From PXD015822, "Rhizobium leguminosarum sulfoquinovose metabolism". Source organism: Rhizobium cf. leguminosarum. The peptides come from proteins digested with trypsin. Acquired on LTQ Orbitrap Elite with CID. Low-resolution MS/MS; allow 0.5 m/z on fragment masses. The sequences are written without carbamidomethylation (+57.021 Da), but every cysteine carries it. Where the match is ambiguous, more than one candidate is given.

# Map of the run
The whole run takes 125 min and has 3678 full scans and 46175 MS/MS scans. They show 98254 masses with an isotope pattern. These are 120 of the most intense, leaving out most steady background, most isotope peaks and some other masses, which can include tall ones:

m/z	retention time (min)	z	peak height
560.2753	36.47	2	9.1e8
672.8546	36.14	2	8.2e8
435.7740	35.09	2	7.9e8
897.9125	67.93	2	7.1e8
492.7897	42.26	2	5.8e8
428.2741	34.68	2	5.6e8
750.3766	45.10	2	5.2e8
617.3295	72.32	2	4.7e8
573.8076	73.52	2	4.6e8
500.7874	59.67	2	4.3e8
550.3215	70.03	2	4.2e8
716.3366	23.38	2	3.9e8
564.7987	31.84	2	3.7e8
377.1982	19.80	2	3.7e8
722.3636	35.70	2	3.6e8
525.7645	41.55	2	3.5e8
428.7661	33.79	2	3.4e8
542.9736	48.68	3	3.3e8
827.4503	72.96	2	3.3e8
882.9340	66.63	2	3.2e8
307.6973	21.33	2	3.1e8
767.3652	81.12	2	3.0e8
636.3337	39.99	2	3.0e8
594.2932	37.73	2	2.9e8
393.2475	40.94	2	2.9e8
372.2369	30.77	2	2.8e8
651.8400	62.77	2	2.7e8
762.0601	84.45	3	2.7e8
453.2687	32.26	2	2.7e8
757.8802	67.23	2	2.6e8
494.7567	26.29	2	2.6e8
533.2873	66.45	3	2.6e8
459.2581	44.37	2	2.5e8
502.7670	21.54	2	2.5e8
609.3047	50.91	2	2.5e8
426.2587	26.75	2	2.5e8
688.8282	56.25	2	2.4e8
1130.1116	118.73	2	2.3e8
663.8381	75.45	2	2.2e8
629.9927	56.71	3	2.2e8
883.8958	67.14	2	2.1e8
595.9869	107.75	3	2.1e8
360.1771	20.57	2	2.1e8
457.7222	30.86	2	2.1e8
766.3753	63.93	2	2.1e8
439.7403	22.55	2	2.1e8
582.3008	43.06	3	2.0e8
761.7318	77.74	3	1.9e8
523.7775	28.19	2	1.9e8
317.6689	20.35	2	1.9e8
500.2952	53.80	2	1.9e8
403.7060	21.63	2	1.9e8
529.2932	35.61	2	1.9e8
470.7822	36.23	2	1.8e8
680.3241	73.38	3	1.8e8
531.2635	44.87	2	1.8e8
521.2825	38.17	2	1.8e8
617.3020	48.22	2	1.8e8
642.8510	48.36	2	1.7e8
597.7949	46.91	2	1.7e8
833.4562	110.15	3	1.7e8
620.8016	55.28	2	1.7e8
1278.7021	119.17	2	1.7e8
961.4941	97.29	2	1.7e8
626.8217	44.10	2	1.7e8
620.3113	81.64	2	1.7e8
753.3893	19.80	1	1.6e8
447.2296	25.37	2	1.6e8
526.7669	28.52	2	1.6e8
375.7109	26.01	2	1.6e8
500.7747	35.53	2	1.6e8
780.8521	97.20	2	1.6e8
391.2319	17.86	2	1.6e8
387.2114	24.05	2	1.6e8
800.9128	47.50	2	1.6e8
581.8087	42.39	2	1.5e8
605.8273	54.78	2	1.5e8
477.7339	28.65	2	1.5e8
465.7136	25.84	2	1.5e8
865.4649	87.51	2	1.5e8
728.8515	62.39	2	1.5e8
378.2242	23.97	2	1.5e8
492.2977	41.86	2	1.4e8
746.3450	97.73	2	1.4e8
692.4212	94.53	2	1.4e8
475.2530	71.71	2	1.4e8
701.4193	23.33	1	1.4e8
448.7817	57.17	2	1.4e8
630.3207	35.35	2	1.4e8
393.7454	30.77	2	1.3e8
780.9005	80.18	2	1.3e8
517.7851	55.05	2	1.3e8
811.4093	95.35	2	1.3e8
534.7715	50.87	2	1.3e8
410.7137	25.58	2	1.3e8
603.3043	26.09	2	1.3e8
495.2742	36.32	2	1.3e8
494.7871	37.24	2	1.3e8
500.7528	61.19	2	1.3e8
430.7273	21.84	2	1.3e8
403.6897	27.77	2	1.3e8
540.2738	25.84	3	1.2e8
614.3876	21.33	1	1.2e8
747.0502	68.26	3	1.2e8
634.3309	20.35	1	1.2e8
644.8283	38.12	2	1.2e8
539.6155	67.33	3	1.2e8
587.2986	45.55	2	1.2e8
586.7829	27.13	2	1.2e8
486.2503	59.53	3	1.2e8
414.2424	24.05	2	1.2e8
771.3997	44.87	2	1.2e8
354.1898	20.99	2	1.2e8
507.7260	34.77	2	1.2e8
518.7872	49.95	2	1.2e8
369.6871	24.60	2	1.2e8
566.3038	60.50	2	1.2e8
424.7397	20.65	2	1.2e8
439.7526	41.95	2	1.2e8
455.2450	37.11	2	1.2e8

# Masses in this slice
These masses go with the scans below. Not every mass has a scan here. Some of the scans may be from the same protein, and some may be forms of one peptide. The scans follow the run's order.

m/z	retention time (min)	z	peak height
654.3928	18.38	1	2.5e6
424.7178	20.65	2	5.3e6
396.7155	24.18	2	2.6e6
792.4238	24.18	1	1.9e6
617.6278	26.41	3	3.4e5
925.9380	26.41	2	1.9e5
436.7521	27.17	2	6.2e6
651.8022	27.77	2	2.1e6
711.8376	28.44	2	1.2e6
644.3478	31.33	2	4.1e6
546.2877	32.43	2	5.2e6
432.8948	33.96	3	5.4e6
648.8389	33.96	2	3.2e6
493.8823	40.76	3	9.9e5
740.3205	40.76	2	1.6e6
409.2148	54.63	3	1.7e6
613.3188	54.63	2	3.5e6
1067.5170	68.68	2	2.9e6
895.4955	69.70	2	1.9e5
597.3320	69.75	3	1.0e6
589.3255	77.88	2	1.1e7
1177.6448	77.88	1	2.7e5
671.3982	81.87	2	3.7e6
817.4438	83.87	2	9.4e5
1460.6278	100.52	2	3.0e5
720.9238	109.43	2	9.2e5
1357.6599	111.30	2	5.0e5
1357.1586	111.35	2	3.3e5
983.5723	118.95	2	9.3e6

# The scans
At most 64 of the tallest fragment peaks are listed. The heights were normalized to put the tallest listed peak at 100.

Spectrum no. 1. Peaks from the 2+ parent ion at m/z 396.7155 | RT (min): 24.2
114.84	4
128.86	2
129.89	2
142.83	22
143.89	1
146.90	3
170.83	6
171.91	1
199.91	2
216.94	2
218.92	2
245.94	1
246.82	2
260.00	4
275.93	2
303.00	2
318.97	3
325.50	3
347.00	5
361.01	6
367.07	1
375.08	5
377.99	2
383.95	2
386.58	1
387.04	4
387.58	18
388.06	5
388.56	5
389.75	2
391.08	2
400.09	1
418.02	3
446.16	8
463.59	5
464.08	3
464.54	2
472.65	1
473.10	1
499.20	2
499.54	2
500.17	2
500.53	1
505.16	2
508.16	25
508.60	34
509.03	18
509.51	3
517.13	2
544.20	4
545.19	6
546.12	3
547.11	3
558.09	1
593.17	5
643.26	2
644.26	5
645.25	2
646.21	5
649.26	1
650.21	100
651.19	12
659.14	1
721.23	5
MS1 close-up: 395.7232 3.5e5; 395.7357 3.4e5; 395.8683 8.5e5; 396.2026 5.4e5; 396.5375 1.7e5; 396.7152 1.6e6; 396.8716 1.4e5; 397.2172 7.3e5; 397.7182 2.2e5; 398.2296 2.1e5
Assignments:
146.90 y1
275.93 y2
375.08 y3
446.16 y4
593.17 y5
650.21 y6
325.50 y6++
721.23 y7
142.83 b2
347.00 b4
418.02 b5
646.21 b7
387.58 p-H2O++
651.19 y6 isotope
Putative peptide: AAGFAVEK
Est. probability: 99%

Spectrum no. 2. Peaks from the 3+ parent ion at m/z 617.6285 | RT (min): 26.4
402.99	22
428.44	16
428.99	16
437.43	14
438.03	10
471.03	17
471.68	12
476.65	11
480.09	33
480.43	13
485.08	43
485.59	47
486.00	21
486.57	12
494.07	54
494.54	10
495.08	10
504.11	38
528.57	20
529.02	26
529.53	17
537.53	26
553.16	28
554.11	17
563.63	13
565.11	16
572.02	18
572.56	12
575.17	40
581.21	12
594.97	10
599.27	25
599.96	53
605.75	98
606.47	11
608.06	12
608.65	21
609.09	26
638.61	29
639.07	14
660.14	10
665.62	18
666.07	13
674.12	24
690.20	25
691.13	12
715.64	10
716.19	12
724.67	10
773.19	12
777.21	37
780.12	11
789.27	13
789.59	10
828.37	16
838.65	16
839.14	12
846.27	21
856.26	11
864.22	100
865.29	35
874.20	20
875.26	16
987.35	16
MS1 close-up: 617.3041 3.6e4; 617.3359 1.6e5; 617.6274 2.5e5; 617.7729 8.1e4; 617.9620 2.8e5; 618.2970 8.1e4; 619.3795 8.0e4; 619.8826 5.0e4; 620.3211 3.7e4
Assignments:
402.99 y3
504.11 y4
575.17 y5
690.20 y6
777.21 y7
864.22 y8
773.19 b7
874.20 b8
987.35 b9
494.07 b9++
537.53 b10++
581.21 b11++
638.61 b12++
674.12 b13++
724.67 b14++
789.27 b15++
838.65 b16++
856.26 b8-H2O
485.08 b9-H2O++
691.13 y6 isotope
865.29 y8 isotope
Putative peptide: ADNKTENTLSSDATEVR
Est. probability: 99%

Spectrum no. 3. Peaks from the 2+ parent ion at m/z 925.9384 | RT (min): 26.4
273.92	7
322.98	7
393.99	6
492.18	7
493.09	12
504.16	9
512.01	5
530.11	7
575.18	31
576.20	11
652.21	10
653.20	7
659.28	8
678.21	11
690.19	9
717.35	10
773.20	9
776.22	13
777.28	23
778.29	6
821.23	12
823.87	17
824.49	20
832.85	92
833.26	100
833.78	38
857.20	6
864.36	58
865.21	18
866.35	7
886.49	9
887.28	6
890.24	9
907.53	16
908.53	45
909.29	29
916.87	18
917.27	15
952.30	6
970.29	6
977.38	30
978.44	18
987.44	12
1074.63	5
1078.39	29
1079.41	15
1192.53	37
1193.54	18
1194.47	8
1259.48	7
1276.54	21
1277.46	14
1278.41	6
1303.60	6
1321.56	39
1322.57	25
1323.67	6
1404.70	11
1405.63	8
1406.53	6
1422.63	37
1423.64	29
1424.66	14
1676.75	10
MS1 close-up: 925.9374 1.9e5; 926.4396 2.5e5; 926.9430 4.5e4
The same neutral mass as scan 2, in a different charge state and at about the same time. Recurring here: that scan's b7, b9, y4, y5, y6, y7 and y8.
Assignments:
504.16 y4
575.18 y5
690.19 y6
777.28 y7
864.36 y8
977.38 y9
1078.39 y10
1192.53 y11
1321.56 y12
1422.63 y13
833.26 y15++
890.24 y16++
530.11 b5
659.28 b6
773.20 b7
987.44 b9
1074.63 b10
1276.54 b12
1676.75 b16
1303.60 y12-H2O
652.21 y12-H2O++
1404.70 y13-H2O
823.87 y15-H2O++
857.20 b8-NH3
970.29 b9-NH3
1259.48 b12-NH3
916.87 p-H2O++
576.20 y5 isotope
778.29 y7 isotope
865.21 y8 isotope
978.44 y9 isotope
1079.41 y10 isotope
1193.54 y11 isotope
1277.46 b12 isotope
1322.57 y12 isotope
1423.64 y13 isotope
Putative peptide: ADNKTENTLSSDATEVR
Est. probability: 99%

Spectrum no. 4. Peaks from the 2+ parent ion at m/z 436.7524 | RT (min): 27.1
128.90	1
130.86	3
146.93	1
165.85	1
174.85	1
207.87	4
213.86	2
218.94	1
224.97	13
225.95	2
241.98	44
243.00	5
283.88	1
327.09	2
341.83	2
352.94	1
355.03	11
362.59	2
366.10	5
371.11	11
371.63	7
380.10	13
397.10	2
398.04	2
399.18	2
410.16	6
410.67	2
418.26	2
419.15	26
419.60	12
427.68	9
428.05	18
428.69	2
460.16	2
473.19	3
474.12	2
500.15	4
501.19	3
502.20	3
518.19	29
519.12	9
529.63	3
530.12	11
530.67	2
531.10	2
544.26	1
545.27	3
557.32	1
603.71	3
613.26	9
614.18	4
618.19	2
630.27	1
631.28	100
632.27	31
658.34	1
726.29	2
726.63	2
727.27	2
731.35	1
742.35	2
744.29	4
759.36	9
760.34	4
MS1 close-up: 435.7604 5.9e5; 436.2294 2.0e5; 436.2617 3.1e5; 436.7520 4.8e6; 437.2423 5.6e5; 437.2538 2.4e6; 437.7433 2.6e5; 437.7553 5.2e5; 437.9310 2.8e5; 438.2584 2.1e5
Assignments:
371.11 y3
518.19 y4
631.28 y5
759.36 y6
380.10 y6++
241.98 b2
355.03 b3
502.20 b4
500.15 y4-H2O
613.26 y5-H2O
742.35 y6-NH3
224.97 b2-NH3
427.68 p-H2O++
519.12 y4 isotope
632.27 y5 isotope
760.34 y6 isotope
Putative peptide: IQIFSHK
Est. probability: 99%

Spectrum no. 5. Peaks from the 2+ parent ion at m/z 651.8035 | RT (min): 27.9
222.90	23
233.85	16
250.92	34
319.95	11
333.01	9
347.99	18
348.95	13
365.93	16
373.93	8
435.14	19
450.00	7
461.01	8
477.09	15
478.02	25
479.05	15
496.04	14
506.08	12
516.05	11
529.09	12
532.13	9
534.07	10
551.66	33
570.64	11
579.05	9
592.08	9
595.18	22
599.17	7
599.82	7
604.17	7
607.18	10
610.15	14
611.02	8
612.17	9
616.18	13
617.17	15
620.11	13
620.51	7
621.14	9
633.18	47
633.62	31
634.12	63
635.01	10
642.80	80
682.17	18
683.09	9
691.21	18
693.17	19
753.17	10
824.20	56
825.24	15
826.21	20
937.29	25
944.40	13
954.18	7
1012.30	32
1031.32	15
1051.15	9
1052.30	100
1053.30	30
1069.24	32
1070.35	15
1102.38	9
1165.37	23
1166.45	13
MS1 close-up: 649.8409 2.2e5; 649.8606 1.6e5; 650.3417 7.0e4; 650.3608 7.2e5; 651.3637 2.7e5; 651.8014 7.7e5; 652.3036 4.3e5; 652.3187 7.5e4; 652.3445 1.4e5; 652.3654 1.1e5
Assignments:
233.85 y2
348.95 y3
478.02 y4
592.08 y5
824.20 y7
937.29 y8
1052.30 y9
1165.37 y10
250.92 b2
365.93 b3
479.05 b4
610.15 b5
954.18 b8
1069.24 b9
347.99 b3-H2O
222.90 a2
461.01 y4-NH3 or b4-H2O
693.17 y6 or b6-H2O
642.80 p-H2O++
1053.30 y9 isotope
1070.35 b9 isotope
1166.45 y10 isotope
Putative peptide: HLDIMTNEDSK
Est. probability: 99%

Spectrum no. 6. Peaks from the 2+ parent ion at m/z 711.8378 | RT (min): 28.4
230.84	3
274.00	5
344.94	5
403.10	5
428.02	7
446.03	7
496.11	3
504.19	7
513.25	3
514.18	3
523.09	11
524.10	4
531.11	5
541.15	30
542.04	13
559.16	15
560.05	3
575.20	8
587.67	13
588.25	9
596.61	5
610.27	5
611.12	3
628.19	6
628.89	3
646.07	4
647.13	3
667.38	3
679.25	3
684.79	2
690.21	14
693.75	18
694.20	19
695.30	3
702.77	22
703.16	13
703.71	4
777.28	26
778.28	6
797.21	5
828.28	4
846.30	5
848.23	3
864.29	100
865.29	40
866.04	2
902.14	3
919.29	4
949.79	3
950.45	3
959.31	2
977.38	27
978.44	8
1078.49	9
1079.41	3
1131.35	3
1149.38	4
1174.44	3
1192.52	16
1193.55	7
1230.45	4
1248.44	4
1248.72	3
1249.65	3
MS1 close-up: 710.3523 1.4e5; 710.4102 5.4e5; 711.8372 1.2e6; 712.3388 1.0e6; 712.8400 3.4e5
Against scan 3, this peptide measures about 428.20 Da lighter. Recurring here: scan 3's y4, y5, y6, y7, y8, y9, y10 and y11. Moved by the same mass: scan 3's b7 to 344.94 (b3 here), b9 to 559.16 (b5 here), b10 to 646.07 (b6 here), b12 to 848.23 (b8 here), b16 to 1248.44 (b12 here).
Assignments:
274.00 y2
403.10 y3
504.19 y4
575.20 y5
690.21 y6
777.28 y7
864.29 y8
977.38 y9
1078.49 y10
1192.52 y11
344.94 b3
446.03 b4
559.16 b5
646.07 b6
848.23 b8
919.29 b9
1149.38 b11
1248.44 b12
846.30 y8-H2O
959.31 y9-H2O
1174.44 y11-H2O
587.67 y11-H2O++
428.02 b4-H2O
541.15 b5-H2O
628.19 b6-H2O
1131.35 b11-H2O
1230.45 b12-H2O
702.77 p-H2O++
542.04 b5-H2O isotope
560.05 b5 isotope
778.28 y7 isotope
865.29 y8 isotope
978.44 y9 isotope
1079.41 y10 isotope
1193.55 y11 isotope
Putative peptide: TENTLSSDATEVR
Est. probability: 99%

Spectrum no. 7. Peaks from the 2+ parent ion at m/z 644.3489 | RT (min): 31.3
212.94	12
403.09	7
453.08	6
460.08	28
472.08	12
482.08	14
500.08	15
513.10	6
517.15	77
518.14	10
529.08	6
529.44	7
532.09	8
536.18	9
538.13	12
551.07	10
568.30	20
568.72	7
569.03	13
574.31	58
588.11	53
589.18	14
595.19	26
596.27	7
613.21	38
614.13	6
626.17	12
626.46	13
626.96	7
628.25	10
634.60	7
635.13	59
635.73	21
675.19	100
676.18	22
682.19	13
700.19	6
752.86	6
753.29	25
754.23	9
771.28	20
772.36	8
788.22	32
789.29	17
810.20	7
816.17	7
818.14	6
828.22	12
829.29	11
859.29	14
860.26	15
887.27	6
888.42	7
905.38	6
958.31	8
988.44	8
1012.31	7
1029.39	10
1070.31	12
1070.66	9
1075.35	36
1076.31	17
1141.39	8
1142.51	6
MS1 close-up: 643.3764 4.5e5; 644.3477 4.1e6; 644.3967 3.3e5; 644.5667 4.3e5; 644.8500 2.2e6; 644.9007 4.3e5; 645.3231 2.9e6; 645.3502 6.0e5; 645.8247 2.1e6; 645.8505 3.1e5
Assignments:
403.09 y4
460.08 y5
517.15 y6
588.11 y7
675.19 y8
788.22 y9
859.29 y10
988.44 y11
1075.35 y12
538.13 y12++
212.94 b2
500.08 b5
613.21 b6
700.19 b7
771.28 b8
828.22 b9
1070.31 b12
1141.39 b13
529.08 y12-H2O++
482.08 b5-H2O
595.19 b6-H2O
682.19 b7-H2O
753.29 b8-H2O
810.20 b9-H2O
472.08 a5
635.13 p-H2O++
518.14 y6 isotope
589.18 y7 isotope
596.27 b6-H2O isotope
614.13 b6 isotope
676.18 y8 isotope
754.23 b8-H2O isotope
772.36 b8 isotope
789.29 y9 isotope
1076.31 y12 isotope
1142.51 b13 isotope
Putative peptide: VLSEALSAGGGQAK
Est. probability: 99%

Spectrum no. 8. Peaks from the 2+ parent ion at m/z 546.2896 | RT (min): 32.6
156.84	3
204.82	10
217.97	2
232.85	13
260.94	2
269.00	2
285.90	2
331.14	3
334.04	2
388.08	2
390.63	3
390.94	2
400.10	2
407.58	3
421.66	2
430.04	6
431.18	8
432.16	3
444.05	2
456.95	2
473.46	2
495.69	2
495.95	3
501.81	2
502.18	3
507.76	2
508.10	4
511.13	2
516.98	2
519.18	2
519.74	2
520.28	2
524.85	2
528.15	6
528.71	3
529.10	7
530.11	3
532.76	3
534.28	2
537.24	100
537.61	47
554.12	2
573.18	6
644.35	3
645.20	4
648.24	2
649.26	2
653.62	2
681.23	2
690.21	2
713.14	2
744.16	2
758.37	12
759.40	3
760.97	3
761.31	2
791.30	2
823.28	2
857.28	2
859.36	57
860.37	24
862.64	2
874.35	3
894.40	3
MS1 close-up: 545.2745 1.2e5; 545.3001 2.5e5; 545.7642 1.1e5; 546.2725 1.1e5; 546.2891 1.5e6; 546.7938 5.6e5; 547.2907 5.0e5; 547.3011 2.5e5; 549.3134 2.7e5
Assignments:
217.97 y2
331.14 y3
573.18 y5
644.35 y6
758.37 y7
859.36 y8
495.69 y9++
232.85 b2
519.18 b5
874.35 b8
430.04 b4-H2O
431.18 b4-NH3
502.18 b5-NH3
857.28 b8-NH3
204.82 a2
537.24 p-H2O++
432.16 b4-NH3 isotope
759.40 y7 isotope
860.37 y8 isotope
Putative peptide: TMTNAELIAK
Est. probability: 99%

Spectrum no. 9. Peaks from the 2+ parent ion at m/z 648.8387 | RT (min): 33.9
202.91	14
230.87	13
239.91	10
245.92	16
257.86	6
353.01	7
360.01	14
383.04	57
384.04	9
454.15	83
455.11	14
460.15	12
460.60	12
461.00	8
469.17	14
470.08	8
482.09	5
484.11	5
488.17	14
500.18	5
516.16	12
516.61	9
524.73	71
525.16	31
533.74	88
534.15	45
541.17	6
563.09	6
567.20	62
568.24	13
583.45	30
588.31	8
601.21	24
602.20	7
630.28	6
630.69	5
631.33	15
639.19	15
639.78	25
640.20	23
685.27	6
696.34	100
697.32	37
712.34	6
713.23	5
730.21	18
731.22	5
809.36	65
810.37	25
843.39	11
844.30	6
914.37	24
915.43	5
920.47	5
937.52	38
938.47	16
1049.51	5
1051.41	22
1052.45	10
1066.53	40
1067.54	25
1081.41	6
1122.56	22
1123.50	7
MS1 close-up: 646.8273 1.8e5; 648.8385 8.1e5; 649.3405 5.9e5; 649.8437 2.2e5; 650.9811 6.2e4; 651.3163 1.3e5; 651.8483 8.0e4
Assignments:
245.92 y2
383.04 y3
454.15 y4
567.20 y5
696.34 y6
809.36 y7
937.52 y8
469.17 y8++
1066.53 y9
533.74 y9++
583.45 y10++
360.01 b3
488.17 b4
601.21 b5
730.21 b6
843.39 b7
914.37 b8
1051.41 b9
1122.56 b10
920.47 y8-NH3
1049.51 y9-NH3
712.34 b6-H2O
202.91 a2
460.15 a4
639.78 p-H2O++
384.04 y3 isotope
455.11 y4 isotope
568.24 y5 isotope
602.20 b5 isotope
697.32 y6 isotope
731.22 b6 isotope
810.37 y7 isotope
844.30 b7 isotope
915.43 b8 isotope
938.47 y8 isotope
1052.45 b9 isotope
1067.54 y9 isotope
1123.50 b10 isotope
Putative peptide: MVEQLELAHAR
Est. probability: 99%

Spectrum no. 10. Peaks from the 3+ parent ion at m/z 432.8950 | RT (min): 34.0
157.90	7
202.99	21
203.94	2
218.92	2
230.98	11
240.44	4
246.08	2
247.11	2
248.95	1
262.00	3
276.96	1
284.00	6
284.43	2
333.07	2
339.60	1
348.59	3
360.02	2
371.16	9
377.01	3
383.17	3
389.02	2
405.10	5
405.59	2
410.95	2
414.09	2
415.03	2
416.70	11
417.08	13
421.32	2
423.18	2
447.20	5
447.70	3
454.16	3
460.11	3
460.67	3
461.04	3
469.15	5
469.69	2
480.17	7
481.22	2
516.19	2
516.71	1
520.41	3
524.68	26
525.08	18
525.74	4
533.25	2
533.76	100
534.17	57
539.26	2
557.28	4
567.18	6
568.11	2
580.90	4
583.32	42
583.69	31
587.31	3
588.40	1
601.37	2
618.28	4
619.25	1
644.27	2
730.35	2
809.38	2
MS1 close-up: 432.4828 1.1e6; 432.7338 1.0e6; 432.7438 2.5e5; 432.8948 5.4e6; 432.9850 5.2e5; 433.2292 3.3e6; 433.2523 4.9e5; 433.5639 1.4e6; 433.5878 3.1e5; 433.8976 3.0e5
The same neutral mass as scan 9, at another charge and at about the same time. The peaks in common include that scan's b3, b5, y2, y3, y4, y9++ and y10++.
Assignments:
246.08 y2
383.17 y3
454.16 y4
533.76 y9++
583.32 y10++
230.98 b2
360.02 b3
601.37 b5
524.68 y9-H2O++
202.99 a2
Putative peptide: MVEQLELAHAR
Est. probability: 99%

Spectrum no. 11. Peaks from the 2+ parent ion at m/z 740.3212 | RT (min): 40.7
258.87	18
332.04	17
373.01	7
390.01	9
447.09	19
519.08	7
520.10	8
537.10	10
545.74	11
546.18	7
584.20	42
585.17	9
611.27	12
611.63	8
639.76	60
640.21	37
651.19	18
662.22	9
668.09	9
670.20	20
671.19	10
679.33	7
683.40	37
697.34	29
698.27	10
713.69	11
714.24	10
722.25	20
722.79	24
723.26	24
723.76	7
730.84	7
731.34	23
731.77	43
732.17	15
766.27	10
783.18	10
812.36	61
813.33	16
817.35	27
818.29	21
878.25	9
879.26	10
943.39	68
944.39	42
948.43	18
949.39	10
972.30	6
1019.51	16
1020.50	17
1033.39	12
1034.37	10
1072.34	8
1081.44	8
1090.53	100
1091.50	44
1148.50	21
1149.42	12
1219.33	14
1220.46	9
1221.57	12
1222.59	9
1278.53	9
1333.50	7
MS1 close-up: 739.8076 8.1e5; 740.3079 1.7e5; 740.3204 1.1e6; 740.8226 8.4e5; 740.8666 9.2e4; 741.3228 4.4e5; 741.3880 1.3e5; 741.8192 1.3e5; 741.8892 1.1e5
Assignments:
332.04 y4
447.09 y5
584.20 y6
697.34 y7
812.36 y8
943.39 y9
1090.53 y10
545.74 y10++
1221.57 y11
611.27 y11++
1278.53 y12
639.76 y12++
683.40 y13++
258.87 b3
390.01 b4
537.10 b5
668.09 b6
783.18 b7
1033.39 b9
1148.50 b10
1219.33 b11
1333.50 b13
679.33 y7-H2O
1072.34 y10-H2O
373.01 b4-NH3
519.08 b5-H2O
520.10 b5-NH3
651.19 b6-NH3
766.27 b7-NH3
878.25 b8-H2O
879.26 b8-NH3
731.77 p-H2O++
585.17 y6 isotope
698.27 y7 isotope
813.33 y8 isotope
944.39 y9 isotope
1034.37 b9 isotope
1091.50 y10 isotope
1149.42 b10 isotope
1220.46 b11 isotope
1222.59 y11 isotope
Putative peptide: NSGMFMDIHDAGGK
Est. probability: 99%

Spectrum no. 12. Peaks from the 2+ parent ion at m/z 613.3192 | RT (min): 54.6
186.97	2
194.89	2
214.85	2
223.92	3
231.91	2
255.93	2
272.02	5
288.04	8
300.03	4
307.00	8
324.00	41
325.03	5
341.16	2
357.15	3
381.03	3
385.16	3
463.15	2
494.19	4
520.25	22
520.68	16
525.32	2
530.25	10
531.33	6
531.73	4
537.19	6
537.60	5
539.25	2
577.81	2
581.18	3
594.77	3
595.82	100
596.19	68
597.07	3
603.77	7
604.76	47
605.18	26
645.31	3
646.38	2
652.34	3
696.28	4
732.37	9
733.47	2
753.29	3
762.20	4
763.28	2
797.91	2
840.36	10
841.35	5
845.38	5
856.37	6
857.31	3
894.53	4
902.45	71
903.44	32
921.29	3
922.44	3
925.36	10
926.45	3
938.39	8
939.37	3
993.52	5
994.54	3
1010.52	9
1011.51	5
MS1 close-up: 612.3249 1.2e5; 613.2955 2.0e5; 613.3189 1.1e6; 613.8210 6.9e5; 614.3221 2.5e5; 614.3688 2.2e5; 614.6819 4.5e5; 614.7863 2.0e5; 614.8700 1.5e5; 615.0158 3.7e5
Assignments:
288.04 y2
530.25 y4
645.31 y5
732.37 y6
845.38 y7
902.45 y8
520.25 y9++
324.00 b2
381.03 b3
494.19 b4
581.18 b5
696.28 b6
938.39 b8
605.18 p-NH3++
733.47 y6 isotope
903.44 y8 isotope
939.37 b8 isotope
Putative peptide: WHGLSDIELR
Est. probability: 99%

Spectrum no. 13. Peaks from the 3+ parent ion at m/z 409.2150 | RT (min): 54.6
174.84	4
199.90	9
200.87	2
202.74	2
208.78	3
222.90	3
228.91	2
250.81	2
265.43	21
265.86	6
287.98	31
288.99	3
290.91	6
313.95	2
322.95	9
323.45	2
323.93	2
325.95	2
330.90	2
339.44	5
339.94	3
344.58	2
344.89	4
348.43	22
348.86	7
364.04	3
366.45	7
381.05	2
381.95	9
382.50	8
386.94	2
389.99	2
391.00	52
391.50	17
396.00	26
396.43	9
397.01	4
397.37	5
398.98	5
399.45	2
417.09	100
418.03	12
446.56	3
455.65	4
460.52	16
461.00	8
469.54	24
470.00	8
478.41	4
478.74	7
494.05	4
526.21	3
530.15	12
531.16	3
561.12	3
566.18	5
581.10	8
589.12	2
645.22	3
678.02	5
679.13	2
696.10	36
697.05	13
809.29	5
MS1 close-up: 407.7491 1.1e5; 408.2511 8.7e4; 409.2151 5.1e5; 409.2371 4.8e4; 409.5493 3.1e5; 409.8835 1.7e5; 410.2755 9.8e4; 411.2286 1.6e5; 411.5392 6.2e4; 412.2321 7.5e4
The same neutral mass as scan 12, in a different charge state and at about the same time. The peaks in common include scan 12's b3, b4, b5, b6, y2, y4 and y5.
Assignments:
287.98 y2
417.09 y3
530.15 y4
265.43 y4++
645.22 y5
322.95 y5++
381.05 b3
494.05 b4
581.10 b5
696.10 b6
348.43 b6++
809.29 b7
469.54 b8++
526.21 b9++
396.00 b7-H2O++
460.52 b8-H2O++
418.03 y3 isotope
531.16 y4 isotope
697.05 b6 isotope
Putative peptide: WHGLSDIELR
Est. probability: 99%

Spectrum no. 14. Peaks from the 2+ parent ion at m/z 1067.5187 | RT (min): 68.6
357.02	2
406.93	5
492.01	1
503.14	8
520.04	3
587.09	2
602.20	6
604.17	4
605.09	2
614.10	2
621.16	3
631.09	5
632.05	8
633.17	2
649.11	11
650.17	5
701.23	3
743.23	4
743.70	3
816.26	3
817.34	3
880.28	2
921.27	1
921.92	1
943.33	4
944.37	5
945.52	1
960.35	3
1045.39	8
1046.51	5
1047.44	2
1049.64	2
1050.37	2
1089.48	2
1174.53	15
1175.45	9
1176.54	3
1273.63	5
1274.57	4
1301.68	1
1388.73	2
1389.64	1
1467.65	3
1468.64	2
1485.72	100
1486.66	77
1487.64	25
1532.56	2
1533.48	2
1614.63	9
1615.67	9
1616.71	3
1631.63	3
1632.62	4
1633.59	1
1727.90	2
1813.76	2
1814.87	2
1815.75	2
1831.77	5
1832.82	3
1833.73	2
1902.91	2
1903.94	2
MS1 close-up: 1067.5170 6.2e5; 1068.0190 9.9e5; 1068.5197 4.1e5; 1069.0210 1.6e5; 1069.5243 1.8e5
Assignments:
602.20 y6
701.23 y7
816.26 y8
944.37 y9
1045.39 y10
1174.53 y11
1273.63 y12
1485.72 y14
743.23 y14++
1614.63 y15
406.93 b3
520.04 b4
649.11 b5
960.35 b8
1532.56 b13
1631.63 b14
1831.77 b16
1467.65 y14-H2O
631.09 b5-H2O
632.05 b5-NH3
943.33 b8-NH3
1813.76 b16-H2O
621.16 a5
633.17 b5-NH3 isotope
650.17 b5 isotope
945.52 y9 isotope
1046.51 y10 isotope
1175.45 y11 isotope
1274.57 y12 isotope
1486.66 y14 isotope
1533.48 b13 isotope
1615.67 y15 isotope
1632.62 b14 isotope
1814.87 b16-H2O isotope
1832.82 b16 isotope
Putative peptide: YENLEPDVETQDVVTVAGR
Est. probability: 99%

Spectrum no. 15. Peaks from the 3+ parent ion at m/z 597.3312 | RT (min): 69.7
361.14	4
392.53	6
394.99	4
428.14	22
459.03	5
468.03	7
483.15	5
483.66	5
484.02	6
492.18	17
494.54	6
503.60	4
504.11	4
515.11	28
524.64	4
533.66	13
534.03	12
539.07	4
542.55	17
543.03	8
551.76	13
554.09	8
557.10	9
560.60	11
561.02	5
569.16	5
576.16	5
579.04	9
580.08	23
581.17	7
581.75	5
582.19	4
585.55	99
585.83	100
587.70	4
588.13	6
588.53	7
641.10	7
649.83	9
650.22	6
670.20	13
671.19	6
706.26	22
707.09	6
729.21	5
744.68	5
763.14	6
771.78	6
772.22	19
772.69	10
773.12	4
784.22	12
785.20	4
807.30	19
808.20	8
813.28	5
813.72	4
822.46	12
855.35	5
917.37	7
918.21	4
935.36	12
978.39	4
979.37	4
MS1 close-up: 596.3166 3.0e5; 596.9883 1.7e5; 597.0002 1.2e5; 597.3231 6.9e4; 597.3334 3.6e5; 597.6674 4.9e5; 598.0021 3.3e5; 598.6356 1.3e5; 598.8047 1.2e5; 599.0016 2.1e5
Assignments:
361.14 y3
492.18 y4
706.26 y6
807.30 y7
935.36 y8
503.60 y9++
560.60 y10++
557.10 b5
670.20 b6
784.22 b7
855.35 b8
542.55 b10++
649.83 b12++
772.22 b14++
822.46 b15++
576.16 y5-NH3
551.76 y10-H2O++
533.66 b10-H2O++
428.14 b8++ or a4
671.19 b6 isotope
707.09 y6 isotope
785.20 b7 isotope
808.20 y7 isotope
Putative peptide: RGELTINAQTITMLTK
Est. probability: 99%

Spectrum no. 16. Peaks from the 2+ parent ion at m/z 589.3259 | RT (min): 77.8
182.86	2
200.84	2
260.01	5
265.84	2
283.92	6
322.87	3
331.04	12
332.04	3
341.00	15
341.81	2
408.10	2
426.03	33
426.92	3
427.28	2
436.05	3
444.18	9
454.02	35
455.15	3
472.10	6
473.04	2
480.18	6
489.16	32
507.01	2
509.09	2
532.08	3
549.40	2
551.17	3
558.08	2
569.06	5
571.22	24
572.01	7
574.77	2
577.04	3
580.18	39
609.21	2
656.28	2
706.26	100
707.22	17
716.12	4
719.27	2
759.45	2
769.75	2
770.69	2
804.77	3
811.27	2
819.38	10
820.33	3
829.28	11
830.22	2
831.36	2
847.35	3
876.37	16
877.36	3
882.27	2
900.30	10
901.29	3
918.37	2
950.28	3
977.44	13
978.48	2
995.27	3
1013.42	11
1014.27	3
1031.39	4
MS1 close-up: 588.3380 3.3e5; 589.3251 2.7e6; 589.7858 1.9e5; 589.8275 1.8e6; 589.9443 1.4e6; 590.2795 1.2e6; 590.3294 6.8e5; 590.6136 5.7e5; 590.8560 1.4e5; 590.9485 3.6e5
Assignments:
260.01 y2
444.18 y4
706.26 y6
819.38 y7
876.37 y8
977.44 y9
489.16 y9++
472.10 b5
847.35 b8
918.37 b9
1031.39 b10
426.03 y4-H2O
283.92 b3-H2O
341.00 b4-H2O
454.02 b5-H2O
569.06 b6-H2O
716.12 b7-H2O
829.28 b8-H2O
900.30 b9-H2O
1013.42 b10-H2O
331.04 y3 or a4
580.18 p-H2O++
426.92 y4-H2O isotope
455.15 b5-H2O isotope
473.04 b5 isotope
707.22 y6 isotope
820.33 y7 isotope
830.22 b8-H2O isotope
877.36 y8 isotope
901.29 b9-H2O isotope
978.48 y9 isotope
1014.27 b10-H2O isotope
Putative peptide: EATGIDFLAIK
Est. probability: 99%

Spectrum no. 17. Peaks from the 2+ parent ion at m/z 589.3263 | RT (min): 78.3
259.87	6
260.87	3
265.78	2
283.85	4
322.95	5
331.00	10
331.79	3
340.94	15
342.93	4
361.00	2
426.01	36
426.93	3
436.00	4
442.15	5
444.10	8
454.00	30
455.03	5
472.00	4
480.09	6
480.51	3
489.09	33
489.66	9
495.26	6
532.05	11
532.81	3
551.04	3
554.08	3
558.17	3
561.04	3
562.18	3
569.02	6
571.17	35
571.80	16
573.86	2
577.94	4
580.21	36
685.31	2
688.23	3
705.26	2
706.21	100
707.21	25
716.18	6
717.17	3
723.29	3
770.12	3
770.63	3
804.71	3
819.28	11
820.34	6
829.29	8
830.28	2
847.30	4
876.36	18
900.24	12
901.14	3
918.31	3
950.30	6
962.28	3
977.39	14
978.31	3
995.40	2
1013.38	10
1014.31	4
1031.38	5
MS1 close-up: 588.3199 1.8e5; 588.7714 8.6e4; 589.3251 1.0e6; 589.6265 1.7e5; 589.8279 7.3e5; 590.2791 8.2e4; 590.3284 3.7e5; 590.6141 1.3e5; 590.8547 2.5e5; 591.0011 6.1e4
The same precursor as scan 16. Recurring here: scan 16's b8, b9, y4, y6, y7, y8, y9 and y9++.
Assignments:
331.00 y3
444.10 y4
706.21 y6
819.28 y7
876.36 y8
977.39 y9
489.09 y9++
472.00 b5
847.30 b8
918.31 b9
426.01 y4-H2O
688.23 y6-H2O
283.85 b3-H2O
340.94 b4-H2O
454.00 b5-H2O
569.02 b6-H2O
716.18 b7-H2O
829.29 b8-H2O
900.24 b9-H2O
1013.38 b10-H2O
580.21 p-H2O++
426.93 y4-H2O isotope
455.03 b5-H2O isotope
707.21 y6 isotope
717.17 b7-H2O isotope
820.34 y7 isotope
830.28 b8-H2O isotope
901.14 b9-H2O isotope
978.31 y9 isotope
1014.31 b10-H2O isotope
Putative peptide: EATGIDFLAIK
Est. probability: 99%

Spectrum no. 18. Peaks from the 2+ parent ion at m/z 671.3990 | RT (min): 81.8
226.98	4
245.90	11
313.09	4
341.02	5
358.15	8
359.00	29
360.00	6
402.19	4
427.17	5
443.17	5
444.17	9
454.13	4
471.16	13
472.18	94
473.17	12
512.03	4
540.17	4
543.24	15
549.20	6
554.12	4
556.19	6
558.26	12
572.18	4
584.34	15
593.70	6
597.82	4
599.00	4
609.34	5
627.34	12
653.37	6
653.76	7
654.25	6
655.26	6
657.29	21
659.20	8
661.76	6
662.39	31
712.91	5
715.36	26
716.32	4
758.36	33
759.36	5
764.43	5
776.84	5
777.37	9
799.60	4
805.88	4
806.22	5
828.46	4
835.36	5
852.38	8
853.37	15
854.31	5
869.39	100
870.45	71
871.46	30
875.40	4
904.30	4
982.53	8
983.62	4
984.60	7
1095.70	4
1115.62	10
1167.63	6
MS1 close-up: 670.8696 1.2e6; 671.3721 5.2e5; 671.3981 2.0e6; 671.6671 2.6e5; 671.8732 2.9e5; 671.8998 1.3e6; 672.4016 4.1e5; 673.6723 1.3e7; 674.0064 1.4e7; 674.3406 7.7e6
Assignments:
472.18 y4
543.24 y5
657.29 y6
758.36 y7
871.46 y8
984.60 y9
1115.62 y10
558.26 y10++
226.98 b2
471.16 b4
584.34 b5
1167.63 b11
852.38 b8-H2O
853.37 b8-NH3
443.17 a4
662.39 p-H2O++
473.17 y4 isotope
759.36 y7 isotope
854.31 b8-NH3 isotope
Putative peptide: LIMLLTNAPSIR
Est. probability: 99%

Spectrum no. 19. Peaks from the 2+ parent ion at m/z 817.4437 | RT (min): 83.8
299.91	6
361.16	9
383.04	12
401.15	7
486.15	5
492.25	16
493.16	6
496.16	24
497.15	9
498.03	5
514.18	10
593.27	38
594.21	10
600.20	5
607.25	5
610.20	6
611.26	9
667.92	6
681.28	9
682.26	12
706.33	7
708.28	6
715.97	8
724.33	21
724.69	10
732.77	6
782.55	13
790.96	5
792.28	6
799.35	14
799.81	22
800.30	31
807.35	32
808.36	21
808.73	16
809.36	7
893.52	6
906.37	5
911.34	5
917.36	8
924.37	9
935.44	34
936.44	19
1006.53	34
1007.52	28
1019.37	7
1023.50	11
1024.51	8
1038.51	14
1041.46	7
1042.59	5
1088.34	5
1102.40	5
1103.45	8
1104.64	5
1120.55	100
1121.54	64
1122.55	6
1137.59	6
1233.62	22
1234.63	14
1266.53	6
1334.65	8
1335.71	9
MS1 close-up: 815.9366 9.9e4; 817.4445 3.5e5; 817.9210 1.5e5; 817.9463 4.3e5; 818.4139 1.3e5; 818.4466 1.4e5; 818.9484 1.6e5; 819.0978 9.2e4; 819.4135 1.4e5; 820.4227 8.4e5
Compared with scan 15, the neutral mass is about 156.10 Da lighter. Shared peaks include scan 15's y3, y4, y6, y7 and y8. Shifted by that mass: scan 15's b5 to 401.15 (b4 here), b6 to 514.18 (b5 here).
Assignments:
361.16 y3
492.25 y4
593.27 y5
706.33 y6
807.35 y7
935.44 y8
1006.53 y9
1120.55 y10
1233.62 y11
1334.65 y12
667.92 y12++
724.33 y13++
401.15 b4
514.18 b5
1041.46 b10
917.36 y8-H2O
1103.45 y10-NH3
383.04 b4-H2O
496.16 b5-H2O
610.20 b6-H2O
611.26 b6-NH3
681.28 b7-H2O
682.26 b7-NH3
911.34 b9-NH3
1023.50 b10-H2O
486.15 a5
600.20 a6
799.35 a8
493.16 y4 isotope
497.15 b5-H2O isotope
594.21 y5 isotope
936.44 y8 isotope
1007.52 y9 isotope
1042.59 b10 isotope
1104.64 y10-NH3 isotope
1121.54 y10 isotope
1234.63 y11 isotope
Putative peptide: GELTINAQTITMLTK
Est. probability: 99%

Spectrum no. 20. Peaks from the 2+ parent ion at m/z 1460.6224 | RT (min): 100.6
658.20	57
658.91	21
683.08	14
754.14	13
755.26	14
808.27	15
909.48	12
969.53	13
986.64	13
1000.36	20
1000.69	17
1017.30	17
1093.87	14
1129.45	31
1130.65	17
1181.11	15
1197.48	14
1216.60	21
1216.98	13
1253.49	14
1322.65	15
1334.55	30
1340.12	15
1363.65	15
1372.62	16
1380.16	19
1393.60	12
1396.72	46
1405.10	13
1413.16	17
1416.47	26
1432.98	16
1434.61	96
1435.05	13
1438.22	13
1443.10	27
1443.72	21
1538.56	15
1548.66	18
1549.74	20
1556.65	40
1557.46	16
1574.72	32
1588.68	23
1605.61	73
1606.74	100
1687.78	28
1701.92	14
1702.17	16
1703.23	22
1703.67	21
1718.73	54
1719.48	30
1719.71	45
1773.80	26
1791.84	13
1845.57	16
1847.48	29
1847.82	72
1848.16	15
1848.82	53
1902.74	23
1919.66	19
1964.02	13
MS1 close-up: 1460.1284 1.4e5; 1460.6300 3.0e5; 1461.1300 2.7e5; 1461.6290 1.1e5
Assignments:
658.20 y5
1000.36 y8
1129.45 y9
1216.60 y10
1363.65 y11
1434.61 y12
1548.66 y13
1605.61 y14
1718.73 y15
1847.82 y16
1322.65 y22++
1372.62 b11
755.26 y6-H2O
1588.68 y14-NH3
1902.74 b16-H2O
1549.74 y13 isotope
Putative peptide: FETYCN(deam)AWELGNAFSELNDPEEQR
Est. probability: 50%
Not ruled out: FETYCNAWELGNAFSELNDPEEQR as its M+1 isotope (25%); FETYCNAWELGN(deam)AFSELNDPEEQR (20%)

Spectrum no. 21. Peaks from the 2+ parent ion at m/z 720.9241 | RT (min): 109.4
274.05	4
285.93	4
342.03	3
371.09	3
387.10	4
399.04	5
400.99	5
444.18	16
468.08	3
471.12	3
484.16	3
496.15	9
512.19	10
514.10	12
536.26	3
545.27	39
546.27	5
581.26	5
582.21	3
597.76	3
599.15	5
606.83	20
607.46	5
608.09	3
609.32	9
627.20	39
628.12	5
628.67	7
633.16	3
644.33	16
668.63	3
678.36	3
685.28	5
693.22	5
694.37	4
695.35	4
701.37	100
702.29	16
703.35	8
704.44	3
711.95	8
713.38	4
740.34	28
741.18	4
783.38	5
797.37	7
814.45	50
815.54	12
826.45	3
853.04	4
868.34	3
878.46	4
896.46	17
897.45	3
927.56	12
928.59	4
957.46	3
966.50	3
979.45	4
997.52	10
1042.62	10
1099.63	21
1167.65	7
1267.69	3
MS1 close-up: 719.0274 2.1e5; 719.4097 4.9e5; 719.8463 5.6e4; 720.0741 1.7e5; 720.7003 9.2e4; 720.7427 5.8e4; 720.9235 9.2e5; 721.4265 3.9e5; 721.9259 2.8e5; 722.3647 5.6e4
Assignments:
274.05 y2
387.10 y3
444.18 y4
545.27 y5
644.33 y6
701.37 y7
814.45 y8
927.56 y9
1042.62 y10
1099.63 y11
606.83 y12++
514.10 b5
627.20 b6
740.34 b7
797.37 b8
896.46 b9
997.52 b10
1167.65 b12
496.15 b5-H2O
609.32 b6-H2O
878.46 b9-H2O
979.45 b10-H2O
371.09 a4
711.95 p-H2O++
546.27 y5 isotope
628.12 b6 isotope
702.29 y7 isotope
741.18 b7 isotope
815.54 y8 isotope
897.45 b9 isotope
928.59 y9 isotope
Putative peptide: IDIGDIIGVTGIVR
Est. probability: 99%

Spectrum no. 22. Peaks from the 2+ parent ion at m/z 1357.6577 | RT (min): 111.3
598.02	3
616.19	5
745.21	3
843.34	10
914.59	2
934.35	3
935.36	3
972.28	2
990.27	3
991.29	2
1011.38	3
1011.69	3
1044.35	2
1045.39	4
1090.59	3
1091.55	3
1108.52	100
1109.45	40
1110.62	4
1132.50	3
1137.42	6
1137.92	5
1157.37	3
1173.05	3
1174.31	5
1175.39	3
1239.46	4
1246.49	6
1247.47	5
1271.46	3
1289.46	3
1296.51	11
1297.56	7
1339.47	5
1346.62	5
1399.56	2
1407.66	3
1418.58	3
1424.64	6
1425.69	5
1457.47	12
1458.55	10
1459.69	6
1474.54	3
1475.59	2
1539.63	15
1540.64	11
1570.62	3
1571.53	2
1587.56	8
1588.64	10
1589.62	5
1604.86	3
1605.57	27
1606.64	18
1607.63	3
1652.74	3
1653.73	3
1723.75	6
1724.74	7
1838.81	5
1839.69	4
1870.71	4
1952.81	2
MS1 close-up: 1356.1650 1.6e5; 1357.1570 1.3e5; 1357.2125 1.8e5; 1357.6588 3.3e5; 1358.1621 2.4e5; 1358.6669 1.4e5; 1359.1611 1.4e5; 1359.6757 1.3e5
Assignments:
616.19 y6
843.34 y9
1011.38 y11
1108.52 y12
1239.46 y13
1296.51 y14
1424.64 y15
1539.63 y16
1652.74 y17
1723.75 y18
1838.81 y19
990.27 b8
1174.31 b10
1289.46 b11
1474.54 b13
1605.57 b14
1870.71 b17
1091.55 y12-NH3
1407.66 y15-NH3
598.02 b5-NH3
745.21 b6-NH3
972.28 b8-H2O
1044.35 b9-NH3
1157.37 b10-NH3
1271.46 b11-H2O
1399.56 b12-H2O
1457.47 b13-NH3
1587.56 b14-H2O
1588.64 b14-NH3
1109.45 y12 isotope
1175.39 b10 isotope
1297.56 y14 isotope
1425.69 y15 isotope
1458.55 b13-NH3 isotope
1475.59 b13 isotope
1540.64 y16 isotope
1589.62 b14-NH3 isotope
1606.64 b14 isotope
1653.73 y17 isotope
1724.74 y18 isotope
1839.69 y19 isotope
Putative peptide: QLDEEFLDAIDQGMPPAGGLGIGVDR as its M+1 isotope
Est. probability: 85%

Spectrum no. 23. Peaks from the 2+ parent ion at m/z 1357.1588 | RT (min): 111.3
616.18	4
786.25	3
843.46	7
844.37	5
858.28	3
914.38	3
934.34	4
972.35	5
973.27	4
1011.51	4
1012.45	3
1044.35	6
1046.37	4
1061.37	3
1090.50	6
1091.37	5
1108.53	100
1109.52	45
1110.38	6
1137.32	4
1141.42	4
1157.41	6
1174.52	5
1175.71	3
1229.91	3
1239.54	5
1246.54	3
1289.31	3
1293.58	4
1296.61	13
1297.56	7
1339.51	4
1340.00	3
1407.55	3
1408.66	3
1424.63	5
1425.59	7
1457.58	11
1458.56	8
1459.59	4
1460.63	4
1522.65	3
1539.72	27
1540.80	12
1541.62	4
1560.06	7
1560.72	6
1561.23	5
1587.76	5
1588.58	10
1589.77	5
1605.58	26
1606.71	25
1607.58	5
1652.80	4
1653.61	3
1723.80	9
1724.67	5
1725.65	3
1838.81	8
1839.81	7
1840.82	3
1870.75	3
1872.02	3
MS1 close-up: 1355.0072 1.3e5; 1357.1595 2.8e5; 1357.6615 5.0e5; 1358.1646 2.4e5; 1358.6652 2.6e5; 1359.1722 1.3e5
Assignments:
616.18 y6
786.25 y8
843.46 y9
914.38 y10
1011.51 y11
1108.53 y12
1239.54 y13
1296.61 y14
1424.63 y15
1539.72 y16
1652.80 y17
1723.80 y18
1838.81 y19
1061.37 b9
1174.52 b10
1605.58 b14
1870.75 b17
1090.50 y12-H2O
1407.55 y15-NH3
1522.65 y16-NH3
858.28 b7-NH3
972.35 b8-H2O
1044.35 b9-NH3
1157.41 b10-NH3
1457.58 b13-NH3
1587.76 b14-H2O
1588.58 b14-NH3
844.37 y9 isotope
1012.45 y11 isotope
1091.37 y12-H2O isotope
1109.52 y12 isotope
1175.71 b10 isotope
1297.56 y14 isotope
1408.66 y15-NH3 isotope
1458.56 b13-NH3 isotope
1540.80 y16 isotope
1589.77 b14-NH3 isotope
1606.71 b14 isotope
1653.61 y17 isotope
1724.67 y18 isotope
1839.81 y19 isotope
Putative peptide: QLDEEFLDAIDQGMPPAGGLGIGVDR
Est. probability: 99%

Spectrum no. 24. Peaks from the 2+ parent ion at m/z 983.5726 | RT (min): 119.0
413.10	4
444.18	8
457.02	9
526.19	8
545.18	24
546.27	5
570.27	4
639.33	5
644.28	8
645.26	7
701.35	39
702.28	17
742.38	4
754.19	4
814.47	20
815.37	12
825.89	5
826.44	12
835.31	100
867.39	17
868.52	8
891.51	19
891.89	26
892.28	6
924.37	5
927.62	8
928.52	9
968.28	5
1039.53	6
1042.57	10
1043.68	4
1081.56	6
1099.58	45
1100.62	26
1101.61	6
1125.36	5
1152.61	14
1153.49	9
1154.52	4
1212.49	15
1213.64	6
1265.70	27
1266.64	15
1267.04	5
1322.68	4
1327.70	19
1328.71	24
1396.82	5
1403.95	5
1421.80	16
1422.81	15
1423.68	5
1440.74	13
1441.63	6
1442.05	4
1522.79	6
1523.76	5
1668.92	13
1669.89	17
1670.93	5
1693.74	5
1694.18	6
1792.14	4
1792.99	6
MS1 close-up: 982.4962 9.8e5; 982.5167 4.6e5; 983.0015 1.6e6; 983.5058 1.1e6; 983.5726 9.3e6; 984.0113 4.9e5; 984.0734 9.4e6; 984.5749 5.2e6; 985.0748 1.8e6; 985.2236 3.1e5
Relative to scan 21, the neutral mass is about 525.30 Da heavier. Recurring here: that scan's y4, y5, y6, y7, y8, y9, y10 and y11. Moved by the same mass: that scan's b5 to 1039.53 (b10 here), b6 to 1152.61 (b11 here), b7 to 1265.70 (b12 here), b8 to 1322.68 (b13 here), b9 to 1421.80 (b14 here).
Assignments:
444.18 y4
545.18 y5
644.28 y6
701.35 y7
814.47 y8
927.62 y9
1042.57 y10
1099.58 y11
1212.49 y12
1327.70 y13
1440.74 y14
1668.92 y16
835.31 y16++
891.89 y17++
526.19 b5
639.33 b6
867.39 b8
924.37 b9
1039.53 b10
1152.61 b11
1265.70 b12
1322.68 b13
1421.80 b14
1522.79 b15
1792.14 b18
1081.56 y11-H2O
825.89 y16-H2O++
546.27 y5 isotope
702.28 y7 isotope
815.37 y8 isotope
868.52 b8 isotope
1043.68 y10 isotope
1100.62 y11 isotope
1153.49 b11 isotope
1213.64 y12 isotope
1266.64 b12 isotope
1441.63 y14 isotope
1523.76 b15 isotope
1669.89 y16 isotope
Putative peptide: ALLPMIDIGDIIGVTGIVR
Est. probability: 99%

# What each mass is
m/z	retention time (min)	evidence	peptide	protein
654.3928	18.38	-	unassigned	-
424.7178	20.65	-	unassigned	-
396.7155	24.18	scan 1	AAGFAVEK	lysS
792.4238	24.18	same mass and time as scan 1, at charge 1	AAGFAVEK	lysS
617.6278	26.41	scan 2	ADNKTENTLSSDATEVR	lysS
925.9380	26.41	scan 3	ADNKTENTLSSDATEVR	lysS
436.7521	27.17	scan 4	IQIFSHK	lysS
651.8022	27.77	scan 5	HLDIMTNEDSK	lysS
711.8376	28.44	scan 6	TENTLSSDATEVR	lysS
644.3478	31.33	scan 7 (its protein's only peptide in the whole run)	VLSEALSAGGGQAK	PhnB-like domain-containing protein (A0A154IK79) (rests on one peptide)
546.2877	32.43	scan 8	TMTNAELIAK	lysS
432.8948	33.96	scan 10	MVEQLELAHAR	lysS
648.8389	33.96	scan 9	MVEQLELAHAR	lysS
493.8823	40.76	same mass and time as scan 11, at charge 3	NSGMFMDIHDAGGK	lysS
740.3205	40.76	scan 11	NSGMFMDIHDAGGK	lysS
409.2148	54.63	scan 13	WHGLSDIELR	lysS
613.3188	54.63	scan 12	WHGLSDIELR	lysS
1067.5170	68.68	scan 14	YENLEPDVETQDVVTVAGR	lysS
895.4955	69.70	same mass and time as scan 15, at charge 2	RGELTINAQTITMLTK	lysS
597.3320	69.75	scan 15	RGELTINAQTITMLTK	lysS
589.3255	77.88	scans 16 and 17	EATGIDFLAIK	lysS
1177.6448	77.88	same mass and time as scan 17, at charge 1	EATGIDFLAIK	lysS
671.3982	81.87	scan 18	LIMLLTNAPSIR	lysS
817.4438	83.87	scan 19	GELTINAQTITMLTK	lysS
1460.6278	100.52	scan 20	FETYCN(deam)AWELGNAFSELNDPEEQR (modification uncertain)	lysS
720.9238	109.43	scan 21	IDIGDIIGVTGIVR	lysS
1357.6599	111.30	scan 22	QLDEEFLDAIDQGMPPAGGLGIGVDR as its M+1 isotope	lysS
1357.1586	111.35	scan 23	QLDEEFLDAIDQGMPPAGGLGIGVDR	lysS
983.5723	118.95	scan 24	ALLPMIDIGDIIGVTGIVR	lysS

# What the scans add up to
- Scans 1, 2, 3, 4, 5, 6, 8, 9, 10, 11, 12, 13, 14, 15, 16, 17, 18, 19, 20, 21, 22, 23 and 24: 18 peptides of Lysine--tRNA ligase (lysS, A0A7Y2R1P4, Rhizobium laguerreae). These scans cover residues 2-18, 40-68, 74-94, 103-121, 125-140, 149-158, 163-173, 328-338, 349-356, 406-429, 432-442 and 448-485 of its 498 residues.